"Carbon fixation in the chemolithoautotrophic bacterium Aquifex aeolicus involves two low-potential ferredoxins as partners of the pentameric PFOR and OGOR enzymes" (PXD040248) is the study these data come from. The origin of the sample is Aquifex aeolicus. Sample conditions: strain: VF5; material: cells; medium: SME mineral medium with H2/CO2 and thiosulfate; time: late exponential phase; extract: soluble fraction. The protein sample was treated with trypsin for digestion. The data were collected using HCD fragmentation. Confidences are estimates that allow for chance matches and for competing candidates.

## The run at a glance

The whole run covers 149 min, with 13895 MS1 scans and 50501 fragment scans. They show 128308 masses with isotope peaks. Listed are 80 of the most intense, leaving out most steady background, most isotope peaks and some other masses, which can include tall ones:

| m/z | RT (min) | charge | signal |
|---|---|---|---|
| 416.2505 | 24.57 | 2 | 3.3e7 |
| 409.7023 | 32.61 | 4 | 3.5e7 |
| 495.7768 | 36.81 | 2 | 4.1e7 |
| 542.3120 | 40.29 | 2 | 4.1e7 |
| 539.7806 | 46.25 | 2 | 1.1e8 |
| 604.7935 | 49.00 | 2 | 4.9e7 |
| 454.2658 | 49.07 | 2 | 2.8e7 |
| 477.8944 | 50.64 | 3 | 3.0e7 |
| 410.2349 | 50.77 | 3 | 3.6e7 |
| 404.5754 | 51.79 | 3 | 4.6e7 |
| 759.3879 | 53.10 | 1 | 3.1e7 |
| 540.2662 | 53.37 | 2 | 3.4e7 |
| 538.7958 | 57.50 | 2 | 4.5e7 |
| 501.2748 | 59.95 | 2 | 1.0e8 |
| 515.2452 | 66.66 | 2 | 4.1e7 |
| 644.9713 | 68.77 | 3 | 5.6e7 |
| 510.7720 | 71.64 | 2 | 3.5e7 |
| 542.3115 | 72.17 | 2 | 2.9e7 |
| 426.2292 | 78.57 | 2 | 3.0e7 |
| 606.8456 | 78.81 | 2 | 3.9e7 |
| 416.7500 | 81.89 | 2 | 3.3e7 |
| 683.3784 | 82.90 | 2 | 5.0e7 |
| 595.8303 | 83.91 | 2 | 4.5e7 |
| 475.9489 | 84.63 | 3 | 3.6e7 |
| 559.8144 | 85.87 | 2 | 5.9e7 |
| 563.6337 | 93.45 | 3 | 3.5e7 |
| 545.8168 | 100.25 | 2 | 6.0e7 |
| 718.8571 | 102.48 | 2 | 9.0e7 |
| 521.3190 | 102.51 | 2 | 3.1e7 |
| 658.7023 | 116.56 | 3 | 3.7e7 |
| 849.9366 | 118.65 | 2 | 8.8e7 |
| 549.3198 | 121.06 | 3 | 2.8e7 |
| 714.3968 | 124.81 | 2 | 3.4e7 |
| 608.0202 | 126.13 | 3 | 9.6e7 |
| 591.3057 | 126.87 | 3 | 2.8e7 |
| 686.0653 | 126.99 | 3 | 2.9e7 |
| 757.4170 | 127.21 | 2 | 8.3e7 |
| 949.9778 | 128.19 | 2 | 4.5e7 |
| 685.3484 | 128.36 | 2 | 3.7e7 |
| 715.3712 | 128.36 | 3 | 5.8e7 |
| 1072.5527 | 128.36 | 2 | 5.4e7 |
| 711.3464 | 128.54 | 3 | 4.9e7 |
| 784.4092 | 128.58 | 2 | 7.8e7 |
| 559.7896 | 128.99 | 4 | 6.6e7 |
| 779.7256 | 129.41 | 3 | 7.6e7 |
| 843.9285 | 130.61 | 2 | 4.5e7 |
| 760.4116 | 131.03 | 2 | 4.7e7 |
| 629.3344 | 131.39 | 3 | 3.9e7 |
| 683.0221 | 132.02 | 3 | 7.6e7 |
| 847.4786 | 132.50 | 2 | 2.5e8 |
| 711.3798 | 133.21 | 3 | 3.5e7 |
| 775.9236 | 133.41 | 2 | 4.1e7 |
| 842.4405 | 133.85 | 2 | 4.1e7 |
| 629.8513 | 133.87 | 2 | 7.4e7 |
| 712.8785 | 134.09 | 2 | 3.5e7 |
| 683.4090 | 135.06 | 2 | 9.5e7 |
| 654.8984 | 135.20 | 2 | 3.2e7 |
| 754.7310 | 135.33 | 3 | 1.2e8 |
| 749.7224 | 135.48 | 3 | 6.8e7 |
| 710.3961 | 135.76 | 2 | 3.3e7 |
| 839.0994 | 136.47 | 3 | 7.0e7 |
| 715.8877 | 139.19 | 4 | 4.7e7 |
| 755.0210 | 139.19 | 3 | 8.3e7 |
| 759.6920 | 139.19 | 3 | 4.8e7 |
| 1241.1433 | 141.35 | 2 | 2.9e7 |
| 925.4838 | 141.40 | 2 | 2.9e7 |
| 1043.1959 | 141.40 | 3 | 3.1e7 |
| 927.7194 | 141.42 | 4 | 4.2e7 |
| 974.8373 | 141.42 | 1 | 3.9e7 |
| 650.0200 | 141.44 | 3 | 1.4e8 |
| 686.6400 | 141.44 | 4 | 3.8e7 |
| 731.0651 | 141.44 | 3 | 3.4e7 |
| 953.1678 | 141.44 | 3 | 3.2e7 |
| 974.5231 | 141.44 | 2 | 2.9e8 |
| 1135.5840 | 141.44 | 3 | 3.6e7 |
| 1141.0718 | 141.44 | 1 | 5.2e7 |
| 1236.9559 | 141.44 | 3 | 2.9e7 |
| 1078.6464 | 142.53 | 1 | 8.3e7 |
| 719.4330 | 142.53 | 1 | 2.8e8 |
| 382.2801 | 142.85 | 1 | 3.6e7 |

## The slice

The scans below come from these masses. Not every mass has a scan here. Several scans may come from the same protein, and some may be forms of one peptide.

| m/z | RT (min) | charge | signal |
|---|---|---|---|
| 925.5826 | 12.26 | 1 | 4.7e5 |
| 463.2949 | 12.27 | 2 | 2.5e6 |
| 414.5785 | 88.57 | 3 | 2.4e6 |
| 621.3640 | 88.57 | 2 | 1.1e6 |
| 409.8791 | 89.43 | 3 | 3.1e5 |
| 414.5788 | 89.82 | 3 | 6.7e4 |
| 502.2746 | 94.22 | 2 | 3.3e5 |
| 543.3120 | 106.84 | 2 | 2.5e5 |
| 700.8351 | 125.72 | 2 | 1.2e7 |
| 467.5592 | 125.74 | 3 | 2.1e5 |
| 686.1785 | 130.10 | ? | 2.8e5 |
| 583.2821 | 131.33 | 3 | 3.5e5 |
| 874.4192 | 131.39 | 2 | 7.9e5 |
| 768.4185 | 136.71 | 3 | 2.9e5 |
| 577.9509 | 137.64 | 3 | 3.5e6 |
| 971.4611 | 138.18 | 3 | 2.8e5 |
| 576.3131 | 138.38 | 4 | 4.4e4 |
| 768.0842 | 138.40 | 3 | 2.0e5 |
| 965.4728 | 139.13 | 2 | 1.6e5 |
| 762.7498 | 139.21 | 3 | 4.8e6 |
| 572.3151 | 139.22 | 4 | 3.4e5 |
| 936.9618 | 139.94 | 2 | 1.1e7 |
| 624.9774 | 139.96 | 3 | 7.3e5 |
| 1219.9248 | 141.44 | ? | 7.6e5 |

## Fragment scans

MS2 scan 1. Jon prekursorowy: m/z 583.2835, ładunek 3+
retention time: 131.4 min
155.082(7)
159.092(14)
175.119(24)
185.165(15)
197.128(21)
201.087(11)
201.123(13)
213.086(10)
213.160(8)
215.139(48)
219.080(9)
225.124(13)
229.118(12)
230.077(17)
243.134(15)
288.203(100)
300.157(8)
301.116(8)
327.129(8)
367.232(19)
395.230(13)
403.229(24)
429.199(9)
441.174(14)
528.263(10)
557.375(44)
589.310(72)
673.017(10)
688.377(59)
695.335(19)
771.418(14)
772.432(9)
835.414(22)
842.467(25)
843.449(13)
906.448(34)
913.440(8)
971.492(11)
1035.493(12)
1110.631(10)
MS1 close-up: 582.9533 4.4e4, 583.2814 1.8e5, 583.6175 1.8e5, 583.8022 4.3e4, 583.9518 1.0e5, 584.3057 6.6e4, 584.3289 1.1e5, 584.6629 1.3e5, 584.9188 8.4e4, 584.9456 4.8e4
Peaks accounted for:
mz,ion
159.09,W immonium
175.12,y1
201.09,internal AE
201.12,internal ID-CO
215.14,a2
219.08,internal AM[Oxidation]
225.12,b2-H2O
229.12,internal ID
230.08,internal DN
243.13,b2
288.20,y2
300.16,b3
301.12,internal DNA
395.23,b4-H2O
403.23,y3
528.26,b5
589.31,y4
688.38,y5
695.34,b7-H2O
771.42,y6-CH4SO
835.41,y6
906.45,y7
971.49,y8-CH4SO
1035.49,y8
Match: ELGIDNAEAM[Oxidation]VWDLR
Confidence: firm, 99%
Protein: N(4)-bis(aminopropyl)spermidine synthase (bpsA, O67635)

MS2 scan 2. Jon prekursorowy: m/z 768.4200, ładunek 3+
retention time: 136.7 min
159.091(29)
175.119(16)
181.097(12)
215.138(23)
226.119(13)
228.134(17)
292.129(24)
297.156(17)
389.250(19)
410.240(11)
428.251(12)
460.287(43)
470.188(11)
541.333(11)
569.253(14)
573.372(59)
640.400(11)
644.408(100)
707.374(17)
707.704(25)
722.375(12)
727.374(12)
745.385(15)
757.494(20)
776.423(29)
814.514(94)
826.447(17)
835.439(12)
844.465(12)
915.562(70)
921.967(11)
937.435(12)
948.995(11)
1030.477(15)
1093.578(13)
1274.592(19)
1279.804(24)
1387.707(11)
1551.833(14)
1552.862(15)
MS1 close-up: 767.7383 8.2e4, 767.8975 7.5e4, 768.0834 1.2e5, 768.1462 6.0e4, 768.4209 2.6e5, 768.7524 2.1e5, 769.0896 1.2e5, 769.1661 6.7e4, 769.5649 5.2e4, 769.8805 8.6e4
Peaks accounted for:
mz,ion
175.12,y1
215.14,internal LT
297.16,b3-H2O
389.25,y3
410.24,b4-H2O
428.25,b4
460.29,y4
541.33,b5
573.37,y5
640.40,b6
644.41,y6
757.49,y7
814.51,y8
826.45,b8-H2O
844.47,b8
915.56,y9
1274.59,b12
Match: GKEIIVM[Oxidation]GAEDDLTGLAIALTR with an M+1 precursor
Confidence: firm, 99%
Protein: N(4)-bis(aminopropyl)spermidine synthase (bpsA, O67635)

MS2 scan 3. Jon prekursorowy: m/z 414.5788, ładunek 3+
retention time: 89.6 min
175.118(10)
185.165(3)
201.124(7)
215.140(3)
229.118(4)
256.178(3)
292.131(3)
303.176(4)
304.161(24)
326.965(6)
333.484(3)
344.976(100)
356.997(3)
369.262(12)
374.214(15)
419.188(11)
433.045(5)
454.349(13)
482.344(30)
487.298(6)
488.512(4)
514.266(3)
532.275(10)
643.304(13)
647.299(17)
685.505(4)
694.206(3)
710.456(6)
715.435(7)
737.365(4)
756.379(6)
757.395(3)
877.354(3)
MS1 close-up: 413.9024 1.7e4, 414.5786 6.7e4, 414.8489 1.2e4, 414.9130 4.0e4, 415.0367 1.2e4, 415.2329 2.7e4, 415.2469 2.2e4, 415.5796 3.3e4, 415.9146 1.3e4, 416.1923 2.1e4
Peaks accounted for:
mz,ion
175.12,y1
256.18,b2
304.16,y2
369.26,b3
419.19,y3
454.35,a4
482.34,b4
514.27,y4-H2O
532.28,y4
647.30,y5
710.46,b6
Match: RVLIIDIDER
Confidence: firm, 99%
Protein: N(4)-bis(aminopropyl)spermidine synthase (bpsA, O67635)

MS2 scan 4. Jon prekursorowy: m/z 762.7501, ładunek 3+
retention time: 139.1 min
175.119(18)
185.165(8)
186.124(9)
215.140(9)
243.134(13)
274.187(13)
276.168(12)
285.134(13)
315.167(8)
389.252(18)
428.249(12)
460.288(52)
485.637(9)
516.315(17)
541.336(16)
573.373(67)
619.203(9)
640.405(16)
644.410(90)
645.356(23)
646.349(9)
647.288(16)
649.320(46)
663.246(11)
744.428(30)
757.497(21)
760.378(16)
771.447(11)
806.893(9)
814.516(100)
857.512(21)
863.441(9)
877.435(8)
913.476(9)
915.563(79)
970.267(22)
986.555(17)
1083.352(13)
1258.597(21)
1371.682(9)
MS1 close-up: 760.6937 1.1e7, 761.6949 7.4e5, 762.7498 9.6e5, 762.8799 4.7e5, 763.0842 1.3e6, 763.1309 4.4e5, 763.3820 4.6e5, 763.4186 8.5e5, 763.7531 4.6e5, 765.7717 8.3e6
Peaks accounted for:
mz,ion
175.12,y1
186.12,b2
215.14,internal LT
243.13,internal EI
276.17,y2
315.17,b3
389.25,y3
428.25,b4
460.29,y4
541.34,b5
573.37,y5
640.41,b6
644.41,y6
757.50,y7
771.45,b7
814.52,y8
915.56,y9
1258.60,b12
1371.68,b13
Match: GKEIIVMGAEDDLTGLAIALTR
Confidence: firm, 99%
Protein: N(4)-bis(aminopropyl)spermidine synthase (bpsA, O67635)

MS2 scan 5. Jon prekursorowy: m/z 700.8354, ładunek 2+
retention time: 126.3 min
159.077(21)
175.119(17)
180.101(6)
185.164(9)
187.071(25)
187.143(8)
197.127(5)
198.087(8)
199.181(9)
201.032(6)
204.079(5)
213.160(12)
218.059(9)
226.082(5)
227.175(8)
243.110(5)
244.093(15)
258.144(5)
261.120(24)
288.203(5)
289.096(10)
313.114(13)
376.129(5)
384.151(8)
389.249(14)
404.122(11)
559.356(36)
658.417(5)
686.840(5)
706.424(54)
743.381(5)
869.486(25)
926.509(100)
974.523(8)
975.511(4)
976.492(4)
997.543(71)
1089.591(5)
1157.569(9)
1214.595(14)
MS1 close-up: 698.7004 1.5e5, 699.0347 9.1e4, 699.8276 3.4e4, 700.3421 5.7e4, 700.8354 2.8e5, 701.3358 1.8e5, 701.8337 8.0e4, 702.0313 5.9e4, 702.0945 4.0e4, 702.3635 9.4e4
Peaks accounted for:
mz,ion
159.08,a2
175.12,y1
187.07,b2
218.06,internal GC[Carbamidomethyl]
226.08,b3-H2O
244.09,b3
288.20,y2
289.10,internal AGC[Carbamidomethyl]
376.13,a4
389.25,y3
404.12,b4
559.36,y5
706.42,y6
869.49,y7
926.51,y8
997.54,y9
1157.57,y10
1214.60,y11
Match: DAGC[Carbamidomethyl]AGYFGLTLR
Confidence: firm, 99%
Protein: N(4)-bis(aminopropyl)spermidine synthase (bpsA, O67635)

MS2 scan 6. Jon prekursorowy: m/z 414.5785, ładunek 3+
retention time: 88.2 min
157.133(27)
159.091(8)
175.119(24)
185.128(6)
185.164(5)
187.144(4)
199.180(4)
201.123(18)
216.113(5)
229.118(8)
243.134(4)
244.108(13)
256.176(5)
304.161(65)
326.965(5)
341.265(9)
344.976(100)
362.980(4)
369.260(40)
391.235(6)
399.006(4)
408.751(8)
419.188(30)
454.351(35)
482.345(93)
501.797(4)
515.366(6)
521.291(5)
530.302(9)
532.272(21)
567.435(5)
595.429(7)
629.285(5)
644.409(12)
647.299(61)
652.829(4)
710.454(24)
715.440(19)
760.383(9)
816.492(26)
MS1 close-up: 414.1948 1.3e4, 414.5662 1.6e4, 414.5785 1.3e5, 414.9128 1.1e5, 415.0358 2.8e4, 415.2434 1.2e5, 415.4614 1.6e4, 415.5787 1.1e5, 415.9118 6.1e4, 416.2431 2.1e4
The same precursor as scan 3. Shared peaks include scan 3's b3, b4, b6, y1, y2, y3, y4 and y5.
Peaks accounted for:
mz,ion
175.12,y1
201.12,internal ID-CO
229.12,internal ID
256.18,b2
304.16,y2
341.27,a3
369.26,b3
419.19,y3
454.35,a4
482.35,b4
532.27,y4
567.44,a5
595.43,b5
629.29,y5-H2O
647.30,y5
710.45,b6
760.38,y6
Match: RVLIIDIDER
Confidence: firm, 99%
Protein: N(4)-bis(aminopropyl)spermidine synthase (bpsA, O67635)

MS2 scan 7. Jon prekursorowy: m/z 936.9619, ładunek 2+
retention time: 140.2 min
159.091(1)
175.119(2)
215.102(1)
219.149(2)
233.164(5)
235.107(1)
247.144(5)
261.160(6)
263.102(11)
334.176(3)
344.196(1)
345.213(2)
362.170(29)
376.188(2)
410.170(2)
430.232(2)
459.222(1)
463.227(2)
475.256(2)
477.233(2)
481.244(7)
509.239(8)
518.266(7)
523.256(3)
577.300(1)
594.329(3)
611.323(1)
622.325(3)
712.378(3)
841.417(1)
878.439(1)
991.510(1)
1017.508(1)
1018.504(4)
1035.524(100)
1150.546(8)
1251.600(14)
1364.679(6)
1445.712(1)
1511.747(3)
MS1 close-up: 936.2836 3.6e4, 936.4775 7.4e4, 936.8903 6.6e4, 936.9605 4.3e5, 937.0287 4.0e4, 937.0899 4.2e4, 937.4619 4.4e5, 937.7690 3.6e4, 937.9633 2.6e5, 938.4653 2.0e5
Peaks accounted for:
mz,ion
175.12,y1
215.10,internal DV
219.15,internal VF-CO
233.16,internal FI-CO
235.11,a2
247.14,internal VF
261.16,internal FI
263.10,b2
334.18,a3
362.17,b3
475.26,internal DVFI
477.23,internal FITD
481.24,a4
509.24,b4
518.27,y9(2+)
594.33,a5
611.32,y5
622.33,b5
712.38,y6
841.42,y7
1017.51,y9-H2O
1018.50,y9-NH3
1035.52,y9
1150.55,y10
1251.60,y11
1364.68,y12
1511.75,y13
Match: FDVFITDPPETFAAFR
Confidence: firm, 99%
Protein: N(4)-bis(aminopropyl)spermidine synthase (bpsA, O67635)

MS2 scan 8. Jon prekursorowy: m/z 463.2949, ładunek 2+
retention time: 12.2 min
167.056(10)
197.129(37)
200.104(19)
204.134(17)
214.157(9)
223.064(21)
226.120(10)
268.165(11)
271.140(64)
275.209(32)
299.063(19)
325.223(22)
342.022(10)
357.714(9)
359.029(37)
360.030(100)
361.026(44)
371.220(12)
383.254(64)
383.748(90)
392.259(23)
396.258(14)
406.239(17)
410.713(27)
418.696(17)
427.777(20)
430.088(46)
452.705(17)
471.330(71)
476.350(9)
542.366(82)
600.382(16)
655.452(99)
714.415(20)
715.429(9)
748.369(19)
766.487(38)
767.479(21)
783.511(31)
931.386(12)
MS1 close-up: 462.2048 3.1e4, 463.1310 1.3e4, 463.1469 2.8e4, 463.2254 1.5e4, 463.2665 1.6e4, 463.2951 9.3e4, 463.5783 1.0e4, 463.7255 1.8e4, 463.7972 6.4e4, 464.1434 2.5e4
Peaks accounted for:
mz,ion
197.13,internal PV
200.10,internal AQ
268.17,internal APV
271.14,b3
275.21,y2
325.22,internal PVK
383.75,y7-NH3(2+)
392.26,y7(2+)
427.78,y8(2+)
471.33,y4
542.37,y5
655.45,y6
766.49,y7-NH3
783.51,y7
Match: AAQIAPVKK
Confidence: firm, 99%
Protein: N(4)-bis(aminopropyl)spermidine synthase (bpsA, O67635)

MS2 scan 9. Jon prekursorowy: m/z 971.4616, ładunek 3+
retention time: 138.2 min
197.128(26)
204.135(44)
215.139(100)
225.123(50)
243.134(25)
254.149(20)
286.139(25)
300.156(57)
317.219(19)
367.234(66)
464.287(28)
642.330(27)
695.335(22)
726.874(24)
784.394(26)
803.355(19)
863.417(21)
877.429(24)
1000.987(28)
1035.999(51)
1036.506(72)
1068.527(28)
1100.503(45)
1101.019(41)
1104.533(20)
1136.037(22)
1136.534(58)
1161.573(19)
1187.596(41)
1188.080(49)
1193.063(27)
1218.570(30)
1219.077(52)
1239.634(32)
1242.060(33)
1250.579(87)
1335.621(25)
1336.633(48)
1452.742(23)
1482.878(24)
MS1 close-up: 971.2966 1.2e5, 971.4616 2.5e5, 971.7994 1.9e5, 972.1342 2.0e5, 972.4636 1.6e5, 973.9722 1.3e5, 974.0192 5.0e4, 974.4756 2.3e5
Relative to scan 1, the neutral mass is about 1164.53 Da heavier. The peaks in common include that scan's b2 and b3. Moved by the same mass: scan 1's y2 to 1452.74 (y12 here).
Peaks accounted for:
mz,ion
204.14,y2
215.14,a2
225.12,b2-H2O
243.13,b2
286.14,internal GID
300.16,b3
317.22,y3
464.29,y4
695.34,b7-H2O
726.87,y12(2+)
784.39,y13(2+)
877.43,y14(2+)
1036.00,y17(2+)
1036.51,y17(2+) iso1
1068.53,y18-CH4SO(2+)
1100.50,y18(2+)
1136.04,y19(2+)
1193.06,y20(2+)
1218.57,y21-CH4SO(2+)
1219.08,y21-CH4SO(2+) iso1
1242.06,y21-NH3(2+)
1250.58,y21(2+)
1335.62,y23(2+)
1452.74,y12
Match: ELGIDNAEAM[Oxidation]VWDLRNPYTEDFLGK
Confidence: firm, 99%
Protein: N(4)-bis(aminopropyl)spermidine synthase (bpsA, O67635)

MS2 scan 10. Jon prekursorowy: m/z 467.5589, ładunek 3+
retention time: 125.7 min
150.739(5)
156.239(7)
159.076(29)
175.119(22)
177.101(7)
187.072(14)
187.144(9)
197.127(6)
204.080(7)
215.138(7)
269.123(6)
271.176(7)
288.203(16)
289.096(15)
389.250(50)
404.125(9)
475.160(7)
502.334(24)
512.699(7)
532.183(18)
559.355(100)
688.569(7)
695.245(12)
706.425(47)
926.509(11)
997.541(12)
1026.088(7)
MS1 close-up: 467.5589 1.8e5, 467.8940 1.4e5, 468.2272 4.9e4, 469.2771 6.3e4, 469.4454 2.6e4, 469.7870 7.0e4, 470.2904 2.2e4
The same neutral mass as scan 5, at another charge. Shared peaks include that scan's b4, y1, y2, y3, y5, y6, y8 and y9.
Peaks accounted for:
mz,ion
159.08,a2
175.12,y1
187.07,b2
187.14,internal LT-CO
197.13,internal LT-H2O
215.14,internal LT
271.18,y2-NH3
288.20,y2
289.10,internal AGC[Carbamidomethyl]
389.25,y3
404.13,b4
475.16,b5
502.33,y4
532.18,b6
559.36,y5
695.25,b7
706.43,y6
926.51,y8
997.54,y9
Match: DAGC[Carbamidomethyl]AGYFGLTLR
Confidence: firm, 99%
Protein: N(4)-bis(aminopropyl)spermidine synthase (bpsA, O67635)

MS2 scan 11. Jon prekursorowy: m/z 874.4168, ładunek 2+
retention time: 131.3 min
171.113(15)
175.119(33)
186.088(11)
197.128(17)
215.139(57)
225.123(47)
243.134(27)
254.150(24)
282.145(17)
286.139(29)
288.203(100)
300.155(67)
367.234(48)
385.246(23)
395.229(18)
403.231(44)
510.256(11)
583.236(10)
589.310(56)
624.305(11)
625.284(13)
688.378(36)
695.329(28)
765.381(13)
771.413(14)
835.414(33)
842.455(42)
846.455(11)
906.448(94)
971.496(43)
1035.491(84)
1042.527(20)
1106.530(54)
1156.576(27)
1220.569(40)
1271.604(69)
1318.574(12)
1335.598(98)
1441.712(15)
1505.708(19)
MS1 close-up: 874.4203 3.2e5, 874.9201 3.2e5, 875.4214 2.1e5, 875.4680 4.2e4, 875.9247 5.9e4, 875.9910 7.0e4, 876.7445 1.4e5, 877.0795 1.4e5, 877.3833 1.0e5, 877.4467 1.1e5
Same neutral mass as scan 1, at another charge and at about the same time. The peaks in common include scan 1's y1, y2, y3, y4, y5, y6, y7 and y8.
Peaks accounted for:
mz,ion
171.11,internal LG
175.12,y1
186.09,internal NA
215.14,a2
225.12,b2-H2O
243.13,b2
282.15,b3-H2O
286.14,internal GID
288.20,y2
300.16,b3
395.23,b4-H2O
403.23,y3
510.26,b5-H2O
589.31,y4
624.31,b6-H2O
625.28,b6-NH3
688.38,y5
695.33,b7-H2O
771.41,y6-CH4SO
835.41,y6
842.46,y7-CH4SO
906.45,y7
971.50,y8-CH4SO
1035.49,y8
1042.53,y9-CH4SO
1106.53,y9
1156.58,y10-CH4SO
1220.57,y10
1271.60,y11-CH4SO
1318.57,y11-NH3
1335.60,y11
1441.71,y13-CH4SO
1505.71,y13
Match: ELGIDNAEAM[Oxidation]VWDLR
Confidence: firm, 99%
Protein: N(4)-bis(aminopropyl)spermidine synthase (bpsA, O67635)

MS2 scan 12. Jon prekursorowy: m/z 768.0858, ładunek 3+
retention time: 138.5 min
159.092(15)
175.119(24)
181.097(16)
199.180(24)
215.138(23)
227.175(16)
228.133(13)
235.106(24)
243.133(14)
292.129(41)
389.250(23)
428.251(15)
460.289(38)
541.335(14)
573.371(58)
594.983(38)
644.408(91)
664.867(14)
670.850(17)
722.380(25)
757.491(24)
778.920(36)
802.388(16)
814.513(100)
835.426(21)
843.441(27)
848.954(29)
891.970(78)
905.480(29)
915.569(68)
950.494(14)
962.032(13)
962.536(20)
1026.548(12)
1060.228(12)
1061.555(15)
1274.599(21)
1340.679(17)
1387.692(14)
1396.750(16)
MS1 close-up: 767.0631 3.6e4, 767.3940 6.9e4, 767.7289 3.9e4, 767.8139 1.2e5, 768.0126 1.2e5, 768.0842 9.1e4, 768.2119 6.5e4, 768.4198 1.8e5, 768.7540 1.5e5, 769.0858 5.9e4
Relative to scan 4, the neutral mass is about 16.01 Da heavier. The peaks in common include scan 4's y1, y3, y4, y5, y6, y7, y8 and y9. Moved by the same mass: scan 4's b12 to 1274.60, b13 to 1387.69.
Peaks accounted for:
mz,ion
175.12,y1
199.18,internal II-CO
215.14,internal LT
227.18,internal II
243.13,internal EI
389.25,y3
428.25,b4
460.29,y4
541.34,b5
573.37,y5
644.41,y6
757.49,y7
814.51,y8
915.57,y9
1274.60,b12
1387.69,b13
Match: GKEIIVM[Oxidation]GAEDDLTGLAIALTR
Confidence: firm, 99%
Protein: N(4)-bis(aminopropyl)spermidine synthase (bpsA, O67635)

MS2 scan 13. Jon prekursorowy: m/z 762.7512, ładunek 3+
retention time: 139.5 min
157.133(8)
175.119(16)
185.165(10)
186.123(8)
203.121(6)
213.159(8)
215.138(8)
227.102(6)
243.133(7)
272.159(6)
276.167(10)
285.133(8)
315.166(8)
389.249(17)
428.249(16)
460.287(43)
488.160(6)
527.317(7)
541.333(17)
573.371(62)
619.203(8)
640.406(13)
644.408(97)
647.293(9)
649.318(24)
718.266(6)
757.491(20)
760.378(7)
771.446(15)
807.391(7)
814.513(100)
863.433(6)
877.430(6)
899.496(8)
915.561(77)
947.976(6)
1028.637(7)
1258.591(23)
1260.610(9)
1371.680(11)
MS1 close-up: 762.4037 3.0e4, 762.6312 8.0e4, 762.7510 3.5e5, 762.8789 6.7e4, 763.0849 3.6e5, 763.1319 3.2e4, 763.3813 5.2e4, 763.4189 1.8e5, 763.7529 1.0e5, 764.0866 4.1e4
Same precursor as scan 4 and at about the same time. Shared peaks include that scan's y2, y3, y4, y5, y6, y7, y8 and y9.
Peaks accounted for:
mz,ion
175.12,y1
185.17,internal IV-CO
186.12,b2
213.16,internal IV
215.14,internal LT
243.13,internal EI
272.16,internal LTG
276.17,y2
315.17,b3
389.25,y3
428.25,b4
460.29,y4
541.33,b5
573.37,y5
640.41,b6
644.41,y6
757.49,y7
771.45,b7
814.51,y8
899.50,b9
915.56,y9
1028.64,y10
1258.59,b12
1371.68,b13
Match: GKEIIVMGAEDDLTGLAIALTR
Confidence: firm, 99%
Protein: N(4)-bis(aminopropyl)spermidine synthase (bpsA, O67635)

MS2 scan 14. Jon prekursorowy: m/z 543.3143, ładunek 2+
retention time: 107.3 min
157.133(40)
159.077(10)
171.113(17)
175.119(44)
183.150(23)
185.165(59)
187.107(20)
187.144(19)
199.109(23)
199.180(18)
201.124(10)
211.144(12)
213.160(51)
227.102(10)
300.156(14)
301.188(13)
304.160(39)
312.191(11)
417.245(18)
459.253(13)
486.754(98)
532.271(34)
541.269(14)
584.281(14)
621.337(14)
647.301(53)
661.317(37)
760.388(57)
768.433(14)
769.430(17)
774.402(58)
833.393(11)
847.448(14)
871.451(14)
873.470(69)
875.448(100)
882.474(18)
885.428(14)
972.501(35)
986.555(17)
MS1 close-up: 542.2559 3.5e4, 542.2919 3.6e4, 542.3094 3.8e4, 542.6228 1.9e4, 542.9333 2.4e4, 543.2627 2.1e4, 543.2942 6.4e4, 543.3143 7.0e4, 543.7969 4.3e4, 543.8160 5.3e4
Compared with scan 6, the neutral mass is about 156.10 Da lighter. The peaks in common include scan 6's y1, y2, y4, y5 and y6. Moved by the same mass: scan 6's b3 to 213.16 (b2 here).
Peaks accounted for:
mz,ion
175.12,y1
185.17,a2
213.16,b2
304.16,y2
532.27,y4
647.30,y5
760.39,y6
873.47,y7
986.56,y8
Match: VLIIDIDER
Confidence: firm, 99%
Protein: N(4)-bis(aminopropyl)spermidine synthase (bpsA, O67635)
Likely interfering peptide: LPTLEDLER, charge 2, m/z 543.30; its peaks: b2 211.14, b3 312.19, y3 417.25, y5 661.32, y6 774.40, y7 875.45, y8 972.50

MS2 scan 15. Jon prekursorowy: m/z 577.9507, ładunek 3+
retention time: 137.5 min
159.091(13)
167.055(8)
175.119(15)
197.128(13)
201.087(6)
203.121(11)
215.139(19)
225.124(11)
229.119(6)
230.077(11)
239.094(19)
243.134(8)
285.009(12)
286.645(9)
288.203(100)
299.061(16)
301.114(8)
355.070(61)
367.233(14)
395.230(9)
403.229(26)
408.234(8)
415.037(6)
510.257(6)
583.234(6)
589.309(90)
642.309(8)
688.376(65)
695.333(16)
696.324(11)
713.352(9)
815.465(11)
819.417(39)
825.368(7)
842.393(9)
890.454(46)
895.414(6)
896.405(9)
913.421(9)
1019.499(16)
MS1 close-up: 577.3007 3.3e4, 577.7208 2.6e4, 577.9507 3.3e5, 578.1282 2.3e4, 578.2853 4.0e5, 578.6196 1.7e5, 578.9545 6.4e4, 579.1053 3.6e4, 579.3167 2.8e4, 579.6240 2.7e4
Compared with scan 11, this peptide measures about 15.99 Da lighter. The peaks in common include that scan's b2, y1, y2, y3, y4 and y5. Shifted by that mass: that scan's y6 to 819.42, y7 to 890.45, y8 to 1019.50.
Peaks accounted for:
mz,ion
159.09,W immonium
175.12,y1
201.09,internal AE
215.14,a2
225.12,b2-H2O
229.12,internal ID
230.08,internal DN
243.13,b2
286.65,y4-NH3(2+)
288.20,y2
301.11,internal DNA
395.23,b4-H2O
403.23,y3
510.26,y8(2+)
589.31,y4
642.31,b6
688.38,y5
695.33,b7-H2O
696.32,b7-NH3
713.35,b7
819.42,y6
825.37,b8-NH3
842.39,b8
890.45,y7
895.41,b9-H2O
896.41,b9-NH3
913.42,b9
1019.50,y8
Match: ELGIDNAEAMVWDLR
Confidence: firm, 99%
Protein: N(4)-bis(aminopropyl)spermidine synthase (bpsA, O67635)

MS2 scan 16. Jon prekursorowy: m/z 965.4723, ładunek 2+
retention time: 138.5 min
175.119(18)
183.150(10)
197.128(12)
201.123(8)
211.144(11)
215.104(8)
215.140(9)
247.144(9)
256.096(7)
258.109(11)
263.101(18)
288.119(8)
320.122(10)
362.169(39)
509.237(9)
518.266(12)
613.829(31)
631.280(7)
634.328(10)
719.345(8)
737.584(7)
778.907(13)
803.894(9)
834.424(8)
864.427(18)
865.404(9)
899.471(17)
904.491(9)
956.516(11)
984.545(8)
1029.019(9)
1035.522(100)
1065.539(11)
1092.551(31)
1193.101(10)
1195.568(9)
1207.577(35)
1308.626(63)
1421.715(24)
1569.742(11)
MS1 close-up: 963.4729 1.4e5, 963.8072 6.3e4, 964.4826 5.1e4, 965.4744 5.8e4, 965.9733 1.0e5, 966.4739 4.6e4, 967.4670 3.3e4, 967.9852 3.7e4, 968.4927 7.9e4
Peaks accounted for:
mz,ion
175.12,y1
197.13,internal IT-H2O
215.10,internal DV
215.14,internal IT
247.14,internal VF
263.10,b2
362.17,b3
509.24,b4
518.27,y9(2+)
834.42,y14(2+)
1035.52,y9
1207.58,y10
1308.63,y11
1421.72,y12
Match: FDVFITD[Carbamidomethyl]PPETFAAFR
Confidence: tentative, 40%
Protein: N(4)-bis(aminopropyl)spermidine synthase (bpsA, O67635), if the peptide is right

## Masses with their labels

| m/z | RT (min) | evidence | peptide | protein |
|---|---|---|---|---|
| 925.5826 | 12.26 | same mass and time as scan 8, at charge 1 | AAQIAPVKK | bpsA |
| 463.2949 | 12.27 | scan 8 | AAQIAPVKK | bpsA |
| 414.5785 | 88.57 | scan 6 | RVLIIDIDER | bpsA |
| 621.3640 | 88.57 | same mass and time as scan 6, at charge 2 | RVLIIDIDER | bpsA |
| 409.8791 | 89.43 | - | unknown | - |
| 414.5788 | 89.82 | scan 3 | RVLIIDIDER | bpsA |
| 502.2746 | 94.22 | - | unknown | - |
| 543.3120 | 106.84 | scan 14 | VLIIDIDER | bpsA |
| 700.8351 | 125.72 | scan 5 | DAGC[Carbamidomethyl]AGYFGLTLR | bpsA |
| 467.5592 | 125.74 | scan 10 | DAGC[Carbamidomethyl]AGYFGLTLR | bpsA |
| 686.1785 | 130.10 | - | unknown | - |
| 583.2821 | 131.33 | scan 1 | ELGIDNAEAM[Oxidation]VWDLR | bpsA |
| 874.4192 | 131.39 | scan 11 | ELGIDNAEAM[Oxidation]VWDLR | bpsA |
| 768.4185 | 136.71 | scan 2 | GKEIIVM[Oxidation]GAEDDLTGLAIALTR with an M+1 precursor | bpsA |
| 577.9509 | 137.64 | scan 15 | ELGIDNAEAMVWDLR | bpsA |
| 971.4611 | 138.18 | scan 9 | ELGIDNAEAM[Oxidation]VWDLRNPYTEDFLGK | bpsA |
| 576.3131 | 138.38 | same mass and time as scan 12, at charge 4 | GKEIIVM[Oxidation]GAEDDLTGLAIALTR | bpsA |
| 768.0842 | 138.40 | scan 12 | GKEIIVM[Oxidation]GAEDDLTGLAIALTR | bpsA |
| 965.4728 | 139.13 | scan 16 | FDVFITD[Carbamidomethyl]PPETFAAFR (only a guess) | bpsA, if the peptide is right |
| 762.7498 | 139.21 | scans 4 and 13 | GKEIIVMGAEDDLTGLAIALTR | bpsA |
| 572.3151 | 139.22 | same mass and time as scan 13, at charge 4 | GKEIIVMGAEDDLTGLAIALTR | bpsA |
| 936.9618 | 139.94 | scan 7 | FDVFITDPPETFAAFR | bpsA |
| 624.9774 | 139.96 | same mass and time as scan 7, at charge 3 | FDVFITDPPETFAAFR | bpsA |
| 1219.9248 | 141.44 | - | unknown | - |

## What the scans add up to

- Scans 1, 2, 3, 4, 5, 6, 7, 8, 9, 10, 11, 12, 13, 14 and 15: 8 peptides of N(4)-bis(aminopropyl)spermidine synthase (bpsA, O67635). These scans cover residues 154-175, 179-188, 199-239, 251-263 and 306-314 of its 355 residues. Scan 16 may belong here too.